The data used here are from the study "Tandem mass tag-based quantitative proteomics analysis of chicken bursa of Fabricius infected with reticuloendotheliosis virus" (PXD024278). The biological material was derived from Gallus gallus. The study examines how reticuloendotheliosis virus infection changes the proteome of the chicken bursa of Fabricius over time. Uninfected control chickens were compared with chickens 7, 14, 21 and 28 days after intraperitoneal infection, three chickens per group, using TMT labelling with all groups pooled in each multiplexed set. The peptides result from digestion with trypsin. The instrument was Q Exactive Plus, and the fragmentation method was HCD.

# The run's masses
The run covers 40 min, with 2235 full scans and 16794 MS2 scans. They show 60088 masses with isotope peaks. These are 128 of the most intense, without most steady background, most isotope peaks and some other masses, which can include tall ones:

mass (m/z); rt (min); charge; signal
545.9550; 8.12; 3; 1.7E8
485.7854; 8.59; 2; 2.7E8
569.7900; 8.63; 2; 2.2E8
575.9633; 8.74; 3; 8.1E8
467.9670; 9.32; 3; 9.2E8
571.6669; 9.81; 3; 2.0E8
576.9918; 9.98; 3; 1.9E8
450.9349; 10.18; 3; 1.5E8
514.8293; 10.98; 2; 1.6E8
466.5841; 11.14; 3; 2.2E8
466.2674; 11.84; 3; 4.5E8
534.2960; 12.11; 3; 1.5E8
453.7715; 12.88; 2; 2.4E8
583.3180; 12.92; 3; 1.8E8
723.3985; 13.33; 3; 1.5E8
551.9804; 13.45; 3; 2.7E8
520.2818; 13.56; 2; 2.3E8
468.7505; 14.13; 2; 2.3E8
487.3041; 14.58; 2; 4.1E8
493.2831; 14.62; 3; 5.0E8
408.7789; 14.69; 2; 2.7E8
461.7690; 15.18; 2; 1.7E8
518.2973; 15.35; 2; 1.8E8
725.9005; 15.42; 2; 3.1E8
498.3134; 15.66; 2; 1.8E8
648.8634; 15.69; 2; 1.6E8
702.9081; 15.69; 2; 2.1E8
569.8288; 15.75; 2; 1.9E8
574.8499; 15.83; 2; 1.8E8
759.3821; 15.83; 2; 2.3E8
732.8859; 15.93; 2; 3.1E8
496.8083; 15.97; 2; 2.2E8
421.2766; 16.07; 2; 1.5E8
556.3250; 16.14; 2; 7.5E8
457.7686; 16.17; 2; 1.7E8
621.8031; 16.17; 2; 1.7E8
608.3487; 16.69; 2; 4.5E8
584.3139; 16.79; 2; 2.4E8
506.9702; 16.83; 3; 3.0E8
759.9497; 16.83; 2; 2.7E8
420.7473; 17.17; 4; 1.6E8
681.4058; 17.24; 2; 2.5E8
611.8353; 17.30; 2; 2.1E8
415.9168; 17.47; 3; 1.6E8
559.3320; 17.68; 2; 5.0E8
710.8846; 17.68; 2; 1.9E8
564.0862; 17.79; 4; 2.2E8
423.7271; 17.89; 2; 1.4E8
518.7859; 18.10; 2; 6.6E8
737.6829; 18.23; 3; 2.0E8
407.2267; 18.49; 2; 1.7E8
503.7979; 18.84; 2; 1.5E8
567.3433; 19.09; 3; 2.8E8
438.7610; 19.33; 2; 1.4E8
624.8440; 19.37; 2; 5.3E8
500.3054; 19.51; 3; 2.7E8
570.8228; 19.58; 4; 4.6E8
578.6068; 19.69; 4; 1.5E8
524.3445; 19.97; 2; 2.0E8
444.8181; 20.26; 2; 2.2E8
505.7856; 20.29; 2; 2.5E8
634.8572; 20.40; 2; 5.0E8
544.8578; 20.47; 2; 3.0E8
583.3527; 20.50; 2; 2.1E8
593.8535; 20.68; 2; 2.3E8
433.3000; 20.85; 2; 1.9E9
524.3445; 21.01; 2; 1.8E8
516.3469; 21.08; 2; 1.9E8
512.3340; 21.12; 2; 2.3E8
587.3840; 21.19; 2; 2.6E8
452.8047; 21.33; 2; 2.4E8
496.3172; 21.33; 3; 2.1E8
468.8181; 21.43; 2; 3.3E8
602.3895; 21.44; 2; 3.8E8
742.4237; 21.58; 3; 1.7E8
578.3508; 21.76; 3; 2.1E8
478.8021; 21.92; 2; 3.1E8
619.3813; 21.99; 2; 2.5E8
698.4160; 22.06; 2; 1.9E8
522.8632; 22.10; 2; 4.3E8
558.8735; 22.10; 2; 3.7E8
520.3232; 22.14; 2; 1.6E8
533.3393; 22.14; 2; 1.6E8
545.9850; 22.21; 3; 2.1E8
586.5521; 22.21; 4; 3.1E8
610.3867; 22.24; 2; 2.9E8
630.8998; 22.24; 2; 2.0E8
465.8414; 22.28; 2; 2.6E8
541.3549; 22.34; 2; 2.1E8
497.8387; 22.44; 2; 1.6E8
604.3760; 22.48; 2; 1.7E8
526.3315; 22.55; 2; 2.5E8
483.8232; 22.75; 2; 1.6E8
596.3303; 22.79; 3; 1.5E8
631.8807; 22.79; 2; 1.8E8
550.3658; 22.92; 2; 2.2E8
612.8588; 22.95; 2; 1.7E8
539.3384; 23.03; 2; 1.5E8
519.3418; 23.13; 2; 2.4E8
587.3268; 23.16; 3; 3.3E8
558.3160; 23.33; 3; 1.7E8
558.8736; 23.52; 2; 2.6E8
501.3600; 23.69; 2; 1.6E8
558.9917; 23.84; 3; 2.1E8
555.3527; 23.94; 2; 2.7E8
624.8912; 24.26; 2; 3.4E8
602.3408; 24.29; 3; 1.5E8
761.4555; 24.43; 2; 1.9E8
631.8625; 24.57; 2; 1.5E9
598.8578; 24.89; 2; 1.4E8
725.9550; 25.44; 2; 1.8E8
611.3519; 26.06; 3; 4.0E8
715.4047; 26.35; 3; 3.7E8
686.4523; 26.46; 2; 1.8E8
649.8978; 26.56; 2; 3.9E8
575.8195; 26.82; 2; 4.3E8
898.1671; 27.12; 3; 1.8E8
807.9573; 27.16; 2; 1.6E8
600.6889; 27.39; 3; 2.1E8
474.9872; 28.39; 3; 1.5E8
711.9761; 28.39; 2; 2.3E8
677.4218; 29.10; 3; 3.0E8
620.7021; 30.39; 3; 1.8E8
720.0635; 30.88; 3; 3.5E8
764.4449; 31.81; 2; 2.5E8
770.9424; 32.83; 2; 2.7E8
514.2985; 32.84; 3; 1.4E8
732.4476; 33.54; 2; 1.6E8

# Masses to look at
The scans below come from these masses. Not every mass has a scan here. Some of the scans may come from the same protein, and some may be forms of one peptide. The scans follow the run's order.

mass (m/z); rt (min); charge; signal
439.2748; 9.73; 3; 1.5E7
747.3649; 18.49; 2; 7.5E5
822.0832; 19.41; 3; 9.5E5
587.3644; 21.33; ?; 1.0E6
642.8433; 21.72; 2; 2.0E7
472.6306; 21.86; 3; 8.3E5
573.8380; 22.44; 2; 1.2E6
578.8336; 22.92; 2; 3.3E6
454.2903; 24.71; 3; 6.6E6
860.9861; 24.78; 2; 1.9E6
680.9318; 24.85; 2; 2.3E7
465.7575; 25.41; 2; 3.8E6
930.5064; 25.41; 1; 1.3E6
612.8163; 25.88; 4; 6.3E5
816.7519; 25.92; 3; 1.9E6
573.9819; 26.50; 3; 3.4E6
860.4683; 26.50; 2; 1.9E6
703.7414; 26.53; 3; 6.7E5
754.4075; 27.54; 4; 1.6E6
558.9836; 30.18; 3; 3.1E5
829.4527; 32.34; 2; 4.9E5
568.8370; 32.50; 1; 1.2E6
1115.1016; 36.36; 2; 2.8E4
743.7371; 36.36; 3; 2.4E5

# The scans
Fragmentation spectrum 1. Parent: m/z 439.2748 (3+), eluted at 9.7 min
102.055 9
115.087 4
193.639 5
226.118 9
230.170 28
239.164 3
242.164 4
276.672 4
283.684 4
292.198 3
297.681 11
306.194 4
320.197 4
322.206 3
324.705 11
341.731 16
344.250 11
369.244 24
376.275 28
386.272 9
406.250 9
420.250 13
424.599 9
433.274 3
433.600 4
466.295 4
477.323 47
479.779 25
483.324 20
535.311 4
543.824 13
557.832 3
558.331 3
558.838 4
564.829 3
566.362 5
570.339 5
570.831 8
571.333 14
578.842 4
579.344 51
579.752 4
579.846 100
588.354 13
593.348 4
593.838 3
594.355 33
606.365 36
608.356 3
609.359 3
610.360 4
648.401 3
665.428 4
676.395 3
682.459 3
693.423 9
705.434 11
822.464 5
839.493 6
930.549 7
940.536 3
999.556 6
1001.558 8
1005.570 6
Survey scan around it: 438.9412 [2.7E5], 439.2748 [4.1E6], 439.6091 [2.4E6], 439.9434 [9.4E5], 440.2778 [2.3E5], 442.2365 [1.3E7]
Peak annotations:
  376.275 y1
  477.323 y2
  239.164 y2^2
  606.365 y3
  705.434 y4
  930.549 y6
  386.272 b1
  193.639 b1^2
  483.324 b2
  242.164 b2^2
  306.194 b3^2
  839.493 b5
  420.250 b5^2
  940.536 b6
  588.354 y3-H2O
  466.295 b2-NH3
  594.355 b3-NH3
  297.681 b3-NH3^2
  693.423 b4-NH3
  822.464 b5-NH3
  433.274 prec-H2O^3
  433.600 prec-NH3^3
  102.055 imm. E
  230.170 cleaved tag
Candidates:
* (+229.16)-RPQVETK(+229.16) (99%)
From: Raftlin (RFTN1, Q7SZI5)

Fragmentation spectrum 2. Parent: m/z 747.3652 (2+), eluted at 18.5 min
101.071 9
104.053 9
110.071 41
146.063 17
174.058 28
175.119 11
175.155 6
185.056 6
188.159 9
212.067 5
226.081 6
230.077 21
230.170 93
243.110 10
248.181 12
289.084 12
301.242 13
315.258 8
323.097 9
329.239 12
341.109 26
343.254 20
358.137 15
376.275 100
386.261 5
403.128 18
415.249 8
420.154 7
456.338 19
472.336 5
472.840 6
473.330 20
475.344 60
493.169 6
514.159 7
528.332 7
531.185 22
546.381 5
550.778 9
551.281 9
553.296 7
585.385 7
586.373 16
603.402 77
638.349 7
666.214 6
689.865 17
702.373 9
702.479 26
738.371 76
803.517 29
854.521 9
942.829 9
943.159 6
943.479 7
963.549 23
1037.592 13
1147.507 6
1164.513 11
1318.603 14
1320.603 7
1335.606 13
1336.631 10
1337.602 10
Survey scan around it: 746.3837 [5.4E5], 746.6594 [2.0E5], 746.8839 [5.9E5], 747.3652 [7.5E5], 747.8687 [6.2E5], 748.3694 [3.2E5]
Peak annotations:
  376.275 y1
  475.344 y2
  603.402 y3
  803.517 y5
  963.549 y6
  174.058 b1
  289.084 b2
  403.128 b3
  531.185 b4
  586.373 y3-NH3
  514.159 b4-NH3
  146.063 a1
  230.077 DN internal
  243.110 NQ internal
  358.137 DNQ internal
  101.071 imm. Q
  104.053 imm. M
  230.170 cleaved tag
Candidates:
* (+42.01)-MDNQC(+57.02)TVQVK(+229.16) (99%)
From: MLLT1 super elongation complex subunit (MLLT1, A0A8V1AJC4)

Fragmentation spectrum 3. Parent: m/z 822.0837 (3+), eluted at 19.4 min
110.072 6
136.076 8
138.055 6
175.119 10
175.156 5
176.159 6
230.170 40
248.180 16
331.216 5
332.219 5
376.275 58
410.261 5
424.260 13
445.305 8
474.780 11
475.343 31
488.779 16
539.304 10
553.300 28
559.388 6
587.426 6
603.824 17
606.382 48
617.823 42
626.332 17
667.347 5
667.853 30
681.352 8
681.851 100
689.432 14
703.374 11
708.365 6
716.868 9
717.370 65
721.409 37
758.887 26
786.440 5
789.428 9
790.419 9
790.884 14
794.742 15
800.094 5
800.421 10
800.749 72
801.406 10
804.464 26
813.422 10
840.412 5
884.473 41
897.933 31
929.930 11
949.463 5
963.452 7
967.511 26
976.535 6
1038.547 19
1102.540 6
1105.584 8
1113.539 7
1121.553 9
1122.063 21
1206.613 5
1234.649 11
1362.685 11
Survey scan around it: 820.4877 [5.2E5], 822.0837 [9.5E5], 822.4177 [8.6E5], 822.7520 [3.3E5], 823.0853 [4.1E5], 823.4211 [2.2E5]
Peak annotations:
  376.275 y1
  475.343 y2
  606.382 y3
  721.409 y4
  884.473 y5
  1102.540 y7
  587.426 b1
  424.260 b3^2
  488.779 b4^2
  1105.584 b5
  553.300 b5^2
  617.823 b6^2
  1362.685 b7
  681.851 b7^2
  717.370 b8^2
  790.884 b9^2
  929.930 b11^2
  967.511 y6-CH4SO
  1038.547 y7-CH4SO
  708.365 b8-H2O^2
  800.749 prec-CH4SO^3
  136.076 imm. Y
  230.170 cleaved tag
Candidates:
* (+229.16)-K(+229.16)MEEEEQAM(+15.99)YDMVK(+229.16) (99%)
From: LEM domain-containing protein 2 (LEMD2, A0A8V1AFN1)

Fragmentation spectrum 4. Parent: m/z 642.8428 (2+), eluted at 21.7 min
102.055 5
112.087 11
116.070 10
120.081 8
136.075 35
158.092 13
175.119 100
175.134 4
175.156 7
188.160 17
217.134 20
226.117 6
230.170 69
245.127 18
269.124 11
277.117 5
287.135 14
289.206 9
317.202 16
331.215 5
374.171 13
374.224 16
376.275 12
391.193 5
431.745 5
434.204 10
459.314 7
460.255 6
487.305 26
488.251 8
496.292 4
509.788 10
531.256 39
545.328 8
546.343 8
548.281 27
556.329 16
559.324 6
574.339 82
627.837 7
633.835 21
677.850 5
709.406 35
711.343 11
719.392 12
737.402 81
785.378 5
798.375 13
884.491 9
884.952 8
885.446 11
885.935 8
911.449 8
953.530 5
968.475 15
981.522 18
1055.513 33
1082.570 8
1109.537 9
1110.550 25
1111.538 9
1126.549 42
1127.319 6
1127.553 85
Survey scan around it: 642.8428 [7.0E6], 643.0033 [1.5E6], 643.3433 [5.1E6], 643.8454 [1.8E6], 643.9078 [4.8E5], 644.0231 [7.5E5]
Peak annotations:
  175.119 y1
  548.281 y4
  711.343 y5
  798.375 y6
  968.475 y8
  317.202 b1
  374.224 b2
  487.305 b3
  574.339 b4
  737.402 b5
  981.522 b7
  158.092 y1-NH3
  287.135 y2-NH3
  434.204 y3-NH3
  531.256 y4-NH3
  556.329 b4-H2O
  719.392 b5-H2O
  289.206 a1
  459.314 a3
  546.343 a4
  709.406 a5
  953.530 a7
  633.835 prec-H2O^2
  217.134 PF-CO internal
  245.127 PF internal
  277.117 FE internal
  374.171 PFE internal
  102.055 imm. E
  112.087 imm. R-NH3
  120.081 imm. F
  136.075 imm. Y
  230.170 cleaved tag
Candidates:
* (+229.16)-SGLSYPFER (99%)
From: LEM domain-containing protein 2 (LEMD2, A0A8V1AFN1)

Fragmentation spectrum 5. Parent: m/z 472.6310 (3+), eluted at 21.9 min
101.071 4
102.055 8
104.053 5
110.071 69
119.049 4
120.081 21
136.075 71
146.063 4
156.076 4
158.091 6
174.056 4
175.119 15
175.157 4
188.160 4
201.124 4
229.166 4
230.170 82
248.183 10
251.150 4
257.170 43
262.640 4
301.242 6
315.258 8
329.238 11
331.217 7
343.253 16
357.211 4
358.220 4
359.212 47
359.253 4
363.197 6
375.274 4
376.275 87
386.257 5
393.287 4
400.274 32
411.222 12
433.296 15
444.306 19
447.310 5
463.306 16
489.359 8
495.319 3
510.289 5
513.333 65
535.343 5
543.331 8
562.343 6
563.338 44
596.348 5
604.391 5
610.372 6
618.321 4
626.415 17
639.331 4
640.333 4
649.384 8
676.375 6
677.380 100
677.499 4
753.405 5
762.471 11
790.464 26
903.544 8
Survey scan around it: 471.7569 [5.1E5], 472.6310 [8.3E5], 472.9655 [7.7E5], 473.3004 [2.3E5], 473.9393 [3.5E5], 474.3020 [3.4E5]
Peak annotations:
  376.275 y1
  513.333 y2
  257.170 y2^2
  626.415 y3
  329.238 b1
  400.274 b2
  563.338 b3
  677.380 b4
  790.464 b5
  903.544 b6
  495.319 y2-H2O
  301.242 a1
  535.343 a3
  649.384 a4
  762.471 a5
  251.150 LH internal
  110.071 imm. H
  136.075 imm. Y
  230.170 cleaved tag
Candidates:
* (+229.16)-VAYNILHK(+229.16) (99%)
From: Disco interacting C (DIP2C, A0A1D5P2G8)

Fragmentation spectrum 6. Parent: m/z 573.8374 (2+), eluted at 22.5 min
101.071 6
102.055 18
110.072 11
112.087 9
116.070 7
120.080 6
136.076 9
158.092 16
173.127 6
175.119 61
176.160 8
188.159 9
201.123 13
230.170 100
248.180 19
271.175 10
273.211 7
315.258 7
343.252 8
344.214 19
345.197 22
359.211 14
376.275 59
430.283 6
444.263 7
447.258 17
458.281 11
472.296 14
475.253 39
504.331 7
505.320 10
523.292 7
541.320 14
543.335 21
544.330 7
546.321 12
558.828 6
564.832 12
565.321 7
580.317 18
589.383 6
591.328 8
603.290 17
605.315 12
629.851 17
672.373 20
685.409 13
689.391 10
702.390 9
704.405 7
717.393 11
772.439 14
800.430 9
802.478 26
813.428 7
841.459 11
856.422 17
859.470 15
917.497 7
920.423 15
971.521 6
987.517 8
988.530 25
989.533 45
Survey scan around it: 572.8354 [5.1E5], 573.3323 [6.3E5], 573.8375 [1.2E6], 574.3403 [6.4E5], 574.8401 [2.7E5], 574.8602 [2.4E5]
Peak annotations:
  175.119 y1
  689.391 y6
  802.478 y7
  345.197 b1
  458.281 b2
  685.409 b4
  772.439 b5
  859.470 b6
  158.092 y1-NH3
  271.175 y2-NH3
  672.373 y6-NH3
  841.459 b6-H2O
  430.283 a2
  544.330 a3
  564.832 prec-H2O^2
  565.321 prec-NH3^2
  112.087 imm. R-NH3
  230.170 cleaved tag
Candidates:
* (+229.16)-DINLSSLR (99%)
From: Disco interacting C (DIP2C, A0A1D5P2G8)

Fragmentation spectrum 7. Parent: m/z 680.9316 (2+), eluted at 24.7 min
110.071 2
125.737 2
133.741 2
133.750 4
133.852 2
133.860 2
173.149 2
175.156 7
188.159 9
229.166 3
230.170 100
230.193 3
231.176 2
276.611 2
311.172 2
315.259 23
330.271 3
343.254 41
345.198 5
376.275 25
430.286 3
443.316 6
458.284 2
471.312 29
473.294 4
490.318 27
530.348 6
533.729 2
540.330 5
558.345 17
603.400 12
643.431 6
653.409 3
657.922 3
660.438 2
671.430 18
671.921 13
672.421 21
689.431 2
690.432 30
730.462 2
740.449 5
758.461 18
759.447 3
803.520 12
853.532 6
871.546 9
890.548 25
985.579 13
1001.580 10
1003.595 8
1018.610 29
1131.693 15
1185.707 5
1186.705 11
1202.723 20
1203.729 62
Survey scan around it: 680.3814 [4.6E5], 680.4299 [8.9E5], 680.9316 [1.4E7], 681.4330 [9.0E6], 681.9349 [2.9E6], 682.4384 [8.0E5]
Peak annotations:
  376.275 y1
  490.318 y2
  603.400 y3
  690.432 y4
  803.520 y5
  890.548 y6
  1018.610 y7
  343.254 b1
  471.312 b2
  558.345 b3
  671.430 b4
  758.461 b5
  871.546 b6
  985.579 b7
  473.294 y2-NH3
  1001.580 y7-NH3
  540.330 b3-H2O
  740.449 b5-H2O
  853.532 b6-H2O
  315.259 a1
  443.316 a2
  530.348 a3
  643.431 a4
  730.462 a5
  671.921 prec-H2O^2
  672.421 prec-NH3^2
  230.170 cleaved tag
Candidates:
* (+229.16)-LQSLSLNK(+229.16) (99%)
From: PDGFA associated protein 1 (PDAP1, A0A8V0ZQB9)

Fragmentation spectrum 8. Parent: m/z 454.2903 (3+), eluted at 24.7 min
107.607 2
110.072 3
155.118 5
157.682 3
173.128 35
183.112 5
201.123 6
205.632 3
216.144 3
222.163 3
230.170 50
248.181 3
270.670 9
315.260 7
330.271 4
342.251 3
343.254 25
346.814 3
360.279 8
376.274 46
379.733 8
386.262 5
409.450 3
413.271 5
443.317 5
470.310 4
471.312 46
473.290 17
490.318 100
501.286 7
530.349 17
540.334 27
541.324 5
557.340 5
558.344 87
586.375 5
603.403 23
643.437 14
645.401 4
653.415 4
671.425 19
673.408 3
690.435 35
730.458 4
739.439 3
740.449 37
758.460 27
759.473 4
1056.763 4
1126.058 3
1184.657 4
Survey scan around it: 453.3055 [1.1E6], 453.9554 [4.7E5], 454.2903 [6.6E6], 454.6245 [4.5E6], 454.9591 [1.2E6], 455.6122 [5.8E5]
The same neutral mass as scan 7, at another charge and at about the same time. Shared peaks include scan 7's b2, b3, b4, b5, y1, y2, y3 and y4.
Peak annotations:
  376.274 y1
  490.318 y2
  603.403 y3
  690.435 y4
  343.254 b1
  471.312 b2
  558.344 b3
  671.425 b4
  758.460 b5
  473.290 y2-NH3
  586.375 y3-NH3
  673.408 y4-NH3
  540.334 b3-H2O
  653.415 b4-H2O
  740.449 b5-H2O
  315.260 a1
  443.317 a2
  530.349 a3
  643.437 a4
  173.128 SL-CO internal
  183.112 SL-H2O internal
  201.123 SL internal
  230.170 cleaved tag
Candidates:
* (+229.16)-LQSLSLNK(+229.16) (99%)
From: PDGFA associated protein 1 (PDAP1, A0A8V0ZQB9)

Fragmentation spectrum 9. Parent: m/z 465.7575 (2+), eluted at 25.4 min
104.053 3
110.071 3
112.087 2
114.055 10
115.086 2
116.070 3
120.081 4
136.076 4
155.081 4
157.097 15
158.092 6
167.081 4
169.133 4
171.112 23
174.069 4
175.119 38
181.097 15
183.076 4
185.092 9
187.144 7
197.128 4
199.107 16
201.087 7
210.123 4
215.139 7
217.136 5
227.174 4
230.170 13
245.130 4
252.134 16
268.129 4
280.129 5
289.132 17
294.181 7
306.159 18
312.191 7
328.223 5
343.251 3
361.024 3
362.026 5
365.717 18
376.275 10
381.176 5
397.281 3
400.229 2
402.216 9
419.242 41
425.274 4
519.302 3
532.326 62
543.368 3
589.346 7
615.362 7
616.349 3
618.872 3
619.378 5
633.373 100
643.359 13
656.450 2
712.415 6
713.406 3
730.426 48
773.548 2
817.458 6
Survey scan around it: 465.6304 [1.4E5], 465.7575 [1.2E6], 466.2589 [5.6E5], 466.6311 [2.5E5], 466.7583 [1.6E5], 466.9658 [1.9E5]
Peak annotations:
  175.119 y1
  306.159 y2
  419.242 y3
  532.326 y4
  633.373 y5
  730.426 y6
  365.717 y6^2
  817.458 y7
  114.055 b1
  201.087 b2
  158.092 y1-NH3
  289.132 y2-NH3
  402.216 y3-NH3
  615.362 y5-H2O
  616.349 y5-NH3
  712.415 y6-H2O
  713.406 y6-NH3
  400.229 y7-H2O^2
  183.076 b2-H2O
  280.129 b3-H2O
  381.176 b4-H2O
  157.097 SP-CO internal
  167.081 SP-H2O internal
  171.112 PT-CO internal
  181.097 PT-H2O internal
  185.092 SP internal
  187.144 TL-CO internal
  197.128 TL-H2O internal
  199.107 PT internal
  215.139 TL internal
  217.136 LM-CO internal
  227.174 LL internal
  245.130 LM internal
  294.181 PTL-H2O internal
  312.191 PTL internal
  328.223 TLL internal
  425.274 PTLL internal
  104.053 imm. M
  112.087 imm. R-NH3
Candidates:
* (+42.01)-ASPTLLMR (99%)
From: 3'(2'),5'-bisphosphate nucleotidase 1 (BPNT1, A0A8V0YUH9)

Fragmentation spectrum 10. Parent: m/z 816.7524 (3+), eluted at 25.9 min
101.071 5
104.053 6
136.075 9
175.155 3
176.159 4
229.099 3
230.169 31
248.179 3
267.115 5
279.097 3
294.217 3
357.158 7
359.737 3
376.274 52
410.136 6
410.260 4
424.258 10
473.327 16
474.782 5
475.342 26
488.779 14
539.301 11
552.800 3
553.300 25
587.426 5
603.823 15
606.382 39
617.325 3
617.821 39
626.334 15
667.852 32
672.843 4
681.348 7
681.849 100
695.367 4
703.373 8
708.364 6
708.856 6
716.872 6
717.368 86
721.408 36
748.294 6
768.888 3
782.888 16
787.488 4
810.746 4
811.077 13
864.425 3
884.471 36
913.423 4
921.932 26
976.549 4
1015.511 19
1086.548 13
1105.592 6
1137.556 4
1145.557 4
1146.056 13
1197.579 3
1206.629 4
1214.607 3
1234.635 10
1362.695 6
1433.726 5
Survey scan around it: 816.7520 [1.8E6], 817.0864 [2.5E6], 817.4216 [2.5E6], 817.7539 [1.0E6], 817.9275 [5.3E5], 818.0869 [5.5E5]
Relative to scan 3, this peptide measures about 15.99 Da lighter. The peaks in common include scan 3's b7, b7^2, b8^2, y1, y2, y3, y4 and y5. Moved by the same mass, divided by the ion's charge: scan 3's b9^2 to 782.888, b11^2 to 921.932, y7 to 1086.548.
Peak annotations:
  376.274 y1
  475.342 y2
  606.382 y3
  721.408 y4
  884.471 y5
  1015.511 y6
  1086.548 y7
  1214.607 y8
  587.426 b1
  294.217 b1^2
  359.737 b2^2
  424.258 b3^2
  976.549 b4
  488.779 b4^2
  1105.592 b5
  553.300 b5^2
  1234.635 b6
  617.821 b6^2
  1362.695 b7
  681.849 b7^2
  1433.726 b8
  717.368 b8^2
  782.888 b9^2
  864.425 b10^2
  921.932 b11^2
  1197.579 y8-NH3
  672.843 b7-H2O^2
  708.364 b8-H2O^2
  708.856 b8-NH3^2
  913.423 b11-NH3^2
  810.746 prec-H2O^3
  811.077 prec-NH3^3
  279.097 YD internal
  410.136 MYD internal
  101.071 imm. Q
  104.053 imm. M
  136.075 imm. Y
  230.169 cleaved tag
Candidates:
* (+229.16)-K(+229.16)MEEEEQAMYDMVK(+229.16) (99%)
From: LEM domain-containing protein 2 (LEMD2, A0A8V1AFN1)

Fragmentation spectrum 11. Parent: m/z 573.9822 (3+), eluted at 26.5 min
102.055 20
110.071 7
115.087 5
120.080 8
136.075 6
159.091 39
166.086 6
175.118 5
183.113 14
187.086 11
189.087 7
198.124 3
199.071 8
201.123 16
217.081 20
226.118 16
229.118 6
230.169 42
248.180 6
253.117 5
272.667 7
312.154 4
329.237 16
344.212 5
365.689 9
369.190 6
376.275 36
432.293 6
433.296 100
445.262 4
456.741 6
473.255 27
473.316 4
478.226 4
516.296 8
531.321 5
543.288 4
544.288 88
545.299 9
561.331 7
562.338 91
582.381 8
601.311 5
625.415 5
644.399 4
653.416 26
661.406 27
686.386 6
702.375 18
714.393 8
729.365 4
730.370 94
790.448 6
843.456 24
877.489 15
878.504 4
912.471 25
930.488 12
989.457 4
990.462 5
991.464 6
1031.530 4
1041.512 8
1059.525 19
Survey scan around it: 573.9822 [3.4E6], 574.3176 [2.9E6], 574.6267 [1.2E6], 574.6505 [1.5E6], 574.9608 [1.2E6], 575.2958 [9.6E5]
Peak annotations:
  376.275 y1
  433.296 y2
  562.338 y3
  661.406 y4
  790.448 y5
  877.489 y6
  344.212 b1
  473.255 b2
  544.288 b3
  730.370 b4
  843.456 b5
  930.488 b6
  1059.525 b7
  272.667 y3-H2O^2
  912.471 b6-H2O
  1041.512 b7-H2O
  445.262 a2
  516.296 a3
  702.375 a4
  1031.530 a7
  183.113 LS-H2O internal
  189.087 SE-CO internal
  199.071 SE-H2O internal
  201.123 LS internal
  217.081 SE internal
  229.118 EV internal
  102.055 imm. E
  159.091 imm. W
  230.169 cleaved tag
Candidates:
* (+229.16)-NEAWLSEVEGK(+229.16) (99%)
From: Formin-binding protein 1-like (FNBP1L, A0A8V0ZIW4)

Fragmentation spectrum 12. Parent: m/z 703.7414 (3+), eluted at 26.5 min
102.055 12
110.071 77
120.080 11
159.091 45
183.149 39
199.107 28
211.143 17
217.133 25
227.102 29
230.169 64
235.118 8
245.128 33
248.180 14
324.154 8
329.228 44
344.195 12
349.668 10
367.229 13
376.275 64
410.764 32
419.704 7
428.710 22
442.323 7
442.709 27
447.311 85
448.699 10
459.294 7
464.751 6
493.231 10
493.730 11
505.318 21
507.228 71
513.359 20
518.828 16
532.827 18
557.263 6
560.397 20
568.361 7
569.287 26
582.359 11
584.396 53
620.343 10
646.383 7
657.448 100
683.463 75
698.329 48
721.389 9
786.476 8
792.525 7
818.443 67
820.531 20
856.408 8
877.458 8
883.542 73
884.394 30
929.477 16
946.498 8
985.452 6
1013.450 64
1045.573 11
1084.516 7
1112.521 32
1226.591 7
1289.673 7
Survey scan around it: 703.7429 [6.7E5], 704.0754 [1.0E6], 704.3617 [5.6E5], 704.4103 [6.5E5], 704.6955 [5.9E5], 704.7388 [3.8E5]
Peak annotations:
  376.275 y1
  505.318 y2
  620.343 y3
  721.389 y4
  818.443 y5
  946.498 y6
  1045.573 y7
  1289.673 y9
  442.323 b2
  513.359 b3
  584.396 b4
  683.463 b5
  820.531 b6
  410.764 b6^2
  459.294 b7^2
  532.827 b8^2
  582.359 b9^2
  646.383 b10^2
  929.477 y6-NH3
  464.751 y6-H2O^2
  792.525 a6
  344.195 PFV internal
  102.055 imm. E
  110.071 imm. H
  120.080 imm. F
  230.169 cleaved tag
Candidates:
* (+229.16)-VLAAVHPFVQPTDEK(+229.16) (99%)
From: Raftlin (RFTN1, Q7SZI5)

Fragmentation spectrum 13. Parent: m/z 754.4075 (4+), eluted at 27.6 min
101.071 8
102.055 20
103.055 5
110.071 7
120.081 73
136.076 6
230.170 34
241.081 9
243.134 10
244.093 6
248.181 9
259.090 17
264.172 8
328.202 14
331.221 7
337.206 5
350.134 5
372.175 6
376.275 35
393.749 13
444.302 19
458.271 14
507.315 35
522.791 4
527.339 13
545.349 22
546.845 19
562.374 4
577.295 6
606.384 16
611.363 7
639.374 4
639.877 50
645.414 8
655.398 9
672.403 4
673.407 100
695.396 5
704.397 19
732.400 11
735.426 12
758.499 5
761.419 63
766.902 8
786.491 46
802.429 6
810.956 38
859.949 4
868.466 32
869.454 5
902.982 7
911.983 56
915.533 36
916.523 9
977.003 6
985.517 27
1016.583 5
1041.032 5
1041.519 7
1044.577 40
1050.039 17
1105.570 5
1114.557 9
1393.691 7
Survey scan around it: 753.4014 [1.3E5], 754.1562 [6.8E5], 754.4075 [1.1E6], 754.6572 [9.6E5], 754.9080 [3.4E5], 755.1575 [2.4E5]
Peak annotations:
  376.275 y1
  507.315 y2
  606.384 y3
  735.426 y4
  546.845 y5^2
  611.363 y6^2
  639.877 y7^2
  704.397 y8^2
  761.419 y9^2
  810.956 y10^2
  868.466 y11^2
  911.983 y12^2
  985.517 y13^2
  1050.039 y14^2
  1114.557 y15^2
  331.221 b1
  444.302 b2
  545.349 b3
  673.407 b4
  786.491 b5
  915.533 b6
  1044.577 b7
  1393.691 b10
  695.396 y8-H2O^2
  859.949 y11-NH3^2
  902.982 y12-H2O^2
  977.003 y13-NH3^2
  1041.032 y14-H2O^2
  1041.519 y14-NH3^2
  527.339 b3-H2O
  655.398 b4-H2O
  645.414 a4
  758.499 a5
  1016.583 a7
  241.081 EE-H2O internal
  243.134 IE internal
  244.093 NE internal
  259.090 EE internal
  350.134 FSD internal
  372.175 IEE internal
  101.071 imm. Q
  102.055 imm. E
  120.081 imm. F
  230.170 cleaved tag
Candidates:
* (+229.16)-TITQIEEFSDVNEGEK(+229.16)EVMK(+229.16) at M+1 (99%)
From: SUZ12 polycomb repressive complex 2 subunit (SUZ12, A0A8V1ADX2)

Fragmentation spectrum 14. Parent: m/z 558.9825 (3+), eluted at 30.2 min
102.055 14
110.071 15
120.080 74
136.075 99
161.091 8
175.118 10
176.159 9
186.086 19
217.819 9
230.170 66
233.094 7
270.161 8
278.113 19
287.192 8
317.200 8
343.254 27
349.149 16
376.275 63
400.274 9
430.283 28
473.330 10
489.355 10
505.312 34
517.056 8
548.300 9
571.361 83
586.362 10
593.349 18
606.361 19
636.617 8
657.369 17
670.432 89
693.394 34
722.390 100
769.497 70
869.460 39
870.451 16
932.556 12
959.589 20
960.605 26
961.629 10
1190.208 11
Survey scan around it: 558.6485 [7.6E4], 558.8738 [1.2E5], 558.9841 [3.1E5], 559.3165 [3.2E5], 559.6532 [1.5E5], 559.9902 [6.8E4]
Peak annotations:
  376.275 y1
  505.312 y2
  606.361 y3
  693.394 y4
  317.200 b1
  430.283 b2
  593.349 b3
  722.390 b4
  869.460 b5
  102.055 imm. E
  120.080 imm. F
  136.075 imm. Y
  230.170 cleaved tag
Candidates:
* (+229.16)-SIYEFLSTEK(+229.16) (99%)
From: Sacsin (SACS, A0A8V0XRW6)

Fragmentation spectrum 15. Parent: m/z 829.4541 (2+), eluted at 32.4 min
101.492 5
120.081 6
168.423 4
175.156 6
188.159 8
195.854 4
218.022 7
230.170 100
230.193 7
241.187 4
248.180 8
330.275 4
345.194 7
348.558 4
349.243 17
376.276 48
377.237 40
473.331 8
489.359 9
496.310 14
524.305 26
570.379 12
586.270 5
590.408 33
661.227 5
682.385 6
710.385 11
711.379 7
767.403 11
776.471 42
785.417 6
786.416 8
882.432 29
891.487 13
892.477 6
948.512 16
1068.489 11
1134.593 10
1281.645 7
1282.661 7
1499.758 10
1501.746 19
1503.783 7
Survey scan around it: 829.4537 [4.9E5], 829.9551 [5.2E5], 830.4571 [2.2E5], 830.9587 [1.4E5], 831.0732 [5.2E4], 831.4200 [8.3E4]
Peak annotations:
  376.276 y1
  489.359 y2
  590.408 y3
  776.471 y5
  891.487 y6
  948.512 y7
  1134.593 y8
  1281.645 y9
  377.237 b1
  524.305 b2
  710.385 b3
  767.403 b4
  882.432 b5
  1068.489 b7
  349.243 a1
  496.310 a2
  682.385 a3
  120.081 imm. F
  230.170 cleaved tag
Candidates:
* (+229.16)-FFWGN(+0.98)ADTLK(+229.16) (99%)
From: Nardilysin convertase (NRDC, F1NLC8)

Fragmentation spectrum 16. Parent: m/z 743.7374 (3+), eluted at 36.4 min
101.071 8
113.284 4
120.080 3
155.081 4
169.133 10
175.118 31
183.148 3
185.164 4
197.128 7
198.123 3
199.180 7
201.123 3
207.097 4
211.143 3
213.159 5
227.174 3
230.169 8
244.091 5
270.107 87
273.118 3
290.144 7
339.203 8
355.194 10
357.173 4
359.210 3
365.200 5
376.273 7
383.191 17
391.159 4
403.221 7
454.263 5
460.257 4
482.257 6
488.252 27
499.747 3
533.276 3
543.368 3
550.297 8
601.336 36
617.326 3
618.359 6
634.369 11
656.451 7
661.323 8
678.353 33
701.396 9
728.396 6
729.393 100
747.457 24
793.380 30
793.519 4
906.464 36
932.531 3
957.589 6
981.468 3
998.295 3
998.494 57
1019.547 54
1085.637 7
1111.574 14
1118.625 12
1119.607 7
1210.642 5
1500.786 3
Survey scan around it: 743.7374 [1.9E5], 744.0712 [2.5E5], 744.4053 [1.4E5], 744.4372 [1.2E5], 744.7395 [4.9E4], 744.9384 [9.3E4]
Peak annotations:
  175.118 y1
  290.144 y2
  550.297 y4
  678.353 y5
  793.380 y6
  906.464 y7
  1019.547 y8
  1500.786 y13
  359.210 b1
  488.252 b2
  601.336 b3
  729.393 b4
  998.494 b7
  1111.574 b8
  1210.642 b9
  273.118 y2-NH3
  661.323 y5-NH3
  981.468 b7-NH3
  460.257 a2
  701.396 a4
  155.081 PG internal
  185.164 LV-CO internal
  199.180 II-CO internal
  213.159 LV internal
  227.174 II internal
  244.091 DQ internal
  270.107 PGD internal
  339.203 IQP internal
  357.173 IDQ internal
  383.191 PGDL internal
  391.159 DQF internal
  482.257 PGDLV internal
  101.071 imm. Q
  120.080 imm. F
  230.169 cleaved tag
Candidates:
* (+229.16)-EEIQPGDLVIIDQFIDR (99%)
From: S-methyl-5'-thioadenosine phosphorylase (MTAP, A0A8V0X6U4)

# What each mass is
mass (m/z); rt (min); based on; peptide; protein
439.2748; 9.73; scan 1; (+229.16)-RPQVETK(+229.16); RFTN1
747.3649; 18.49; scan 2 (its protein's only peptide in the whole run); (+42.01)-MDNQC(+57.02)TVQVK(+229.16); MLLT1 (rests on one peptide)
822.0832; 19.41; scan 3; (+229.16)-K(+229.16)MEEEEQAM(+15.99)YDMVK(+229.16); LEMD2
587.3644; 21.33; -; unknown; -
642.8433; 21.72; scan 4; (+229.16)-SGLSYPFER; LEMD2
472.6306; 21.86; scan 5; (+229.16)-VAYNILHK(+229.16); DIP2C
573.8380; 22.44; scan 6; (+229.16)-DINLSSLR; DIP2C
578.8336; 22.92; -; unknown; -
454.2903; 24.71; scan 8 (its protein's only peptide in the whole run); (+229.16)-LQSLSLNK(+229.16); PDAP1 (rests on one peptide)
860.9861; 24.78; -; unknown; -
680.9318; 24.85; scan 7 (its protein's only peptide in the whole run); (+229.16)-LQSLSLNK(+229.16); PDAP1 (rests on one peptide)
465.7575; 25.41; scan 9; (+42.01)-ASPTLLMR; BPNT1
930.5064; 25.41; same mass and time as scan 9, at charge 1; (+42.01)-ASPTLLMR; BPNT1
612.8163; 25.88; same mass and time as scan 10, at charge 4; (+229.16)-K(+229.16)MEEEEQAMYDMVK(+229.16); LEMD2
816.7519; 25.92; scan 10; (+229.16)-K(+229.16)MEEEEQAMYDMVK(+229.16); LEMD2
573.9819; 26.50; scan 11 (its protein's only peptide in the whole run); (+229.16)-NEAWLSEVEGK(+229.16); FNBP1L (rests on one peptide)
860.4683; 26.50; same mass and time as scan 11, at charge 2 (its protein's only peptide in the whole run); (+229.16)-NEAWLSEVEGK(+229.16); FNBP1L (rests on one peptide)
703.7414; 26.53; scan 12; (+229.16)-VLAAVHPFVQPTDEK(+229.16); RFTN1
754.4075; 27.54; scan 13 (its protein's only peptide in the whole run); (+229.16)-TITQIEEFSDVNEGEK(+229.16)EVMK(+229.16) at M+1; SUZ12 (rests on one peptide)
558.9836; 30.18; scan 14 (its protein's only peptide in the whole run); (+229.16)-SIYEFLSTEK(+229.16); SACS (rests on one peptide)
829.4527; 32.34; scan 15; (+229.16)-FFWGN(+0.98)ADTLK(+229.16); NRDC
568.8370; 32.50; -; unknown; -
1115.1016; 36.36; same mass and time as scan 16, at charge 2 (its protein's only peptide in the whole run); (+229.16)-EEIQPGDLVIIDQFIDR; MTAP (rests on one peptide)
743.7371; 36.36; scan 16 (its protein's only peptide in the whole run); (+229.16)-EEIQPGDLVIIDQFIDR; MTAP (rests on one peptide)

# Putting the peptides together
- Scans 1 and 12: 2 peptides of Raftlin (RFTN1, Q7SZI5). These scans cover residues 25-31 and 78-92 of its 602 residues.
- Scans 3, 4 and 10: 2 peptides of LEM domain-containing protein 2 (LEMD2, A0A8V1AFN1). These scans cover residues 335-343 and 615-628 of its 715 residues.
- Scans 5 and 6: 2 peptides of Disco interacting C (DIP2C, A0A1D5P2G8). These scans cover residues 417-424 and 663-670 of its 1611 residues.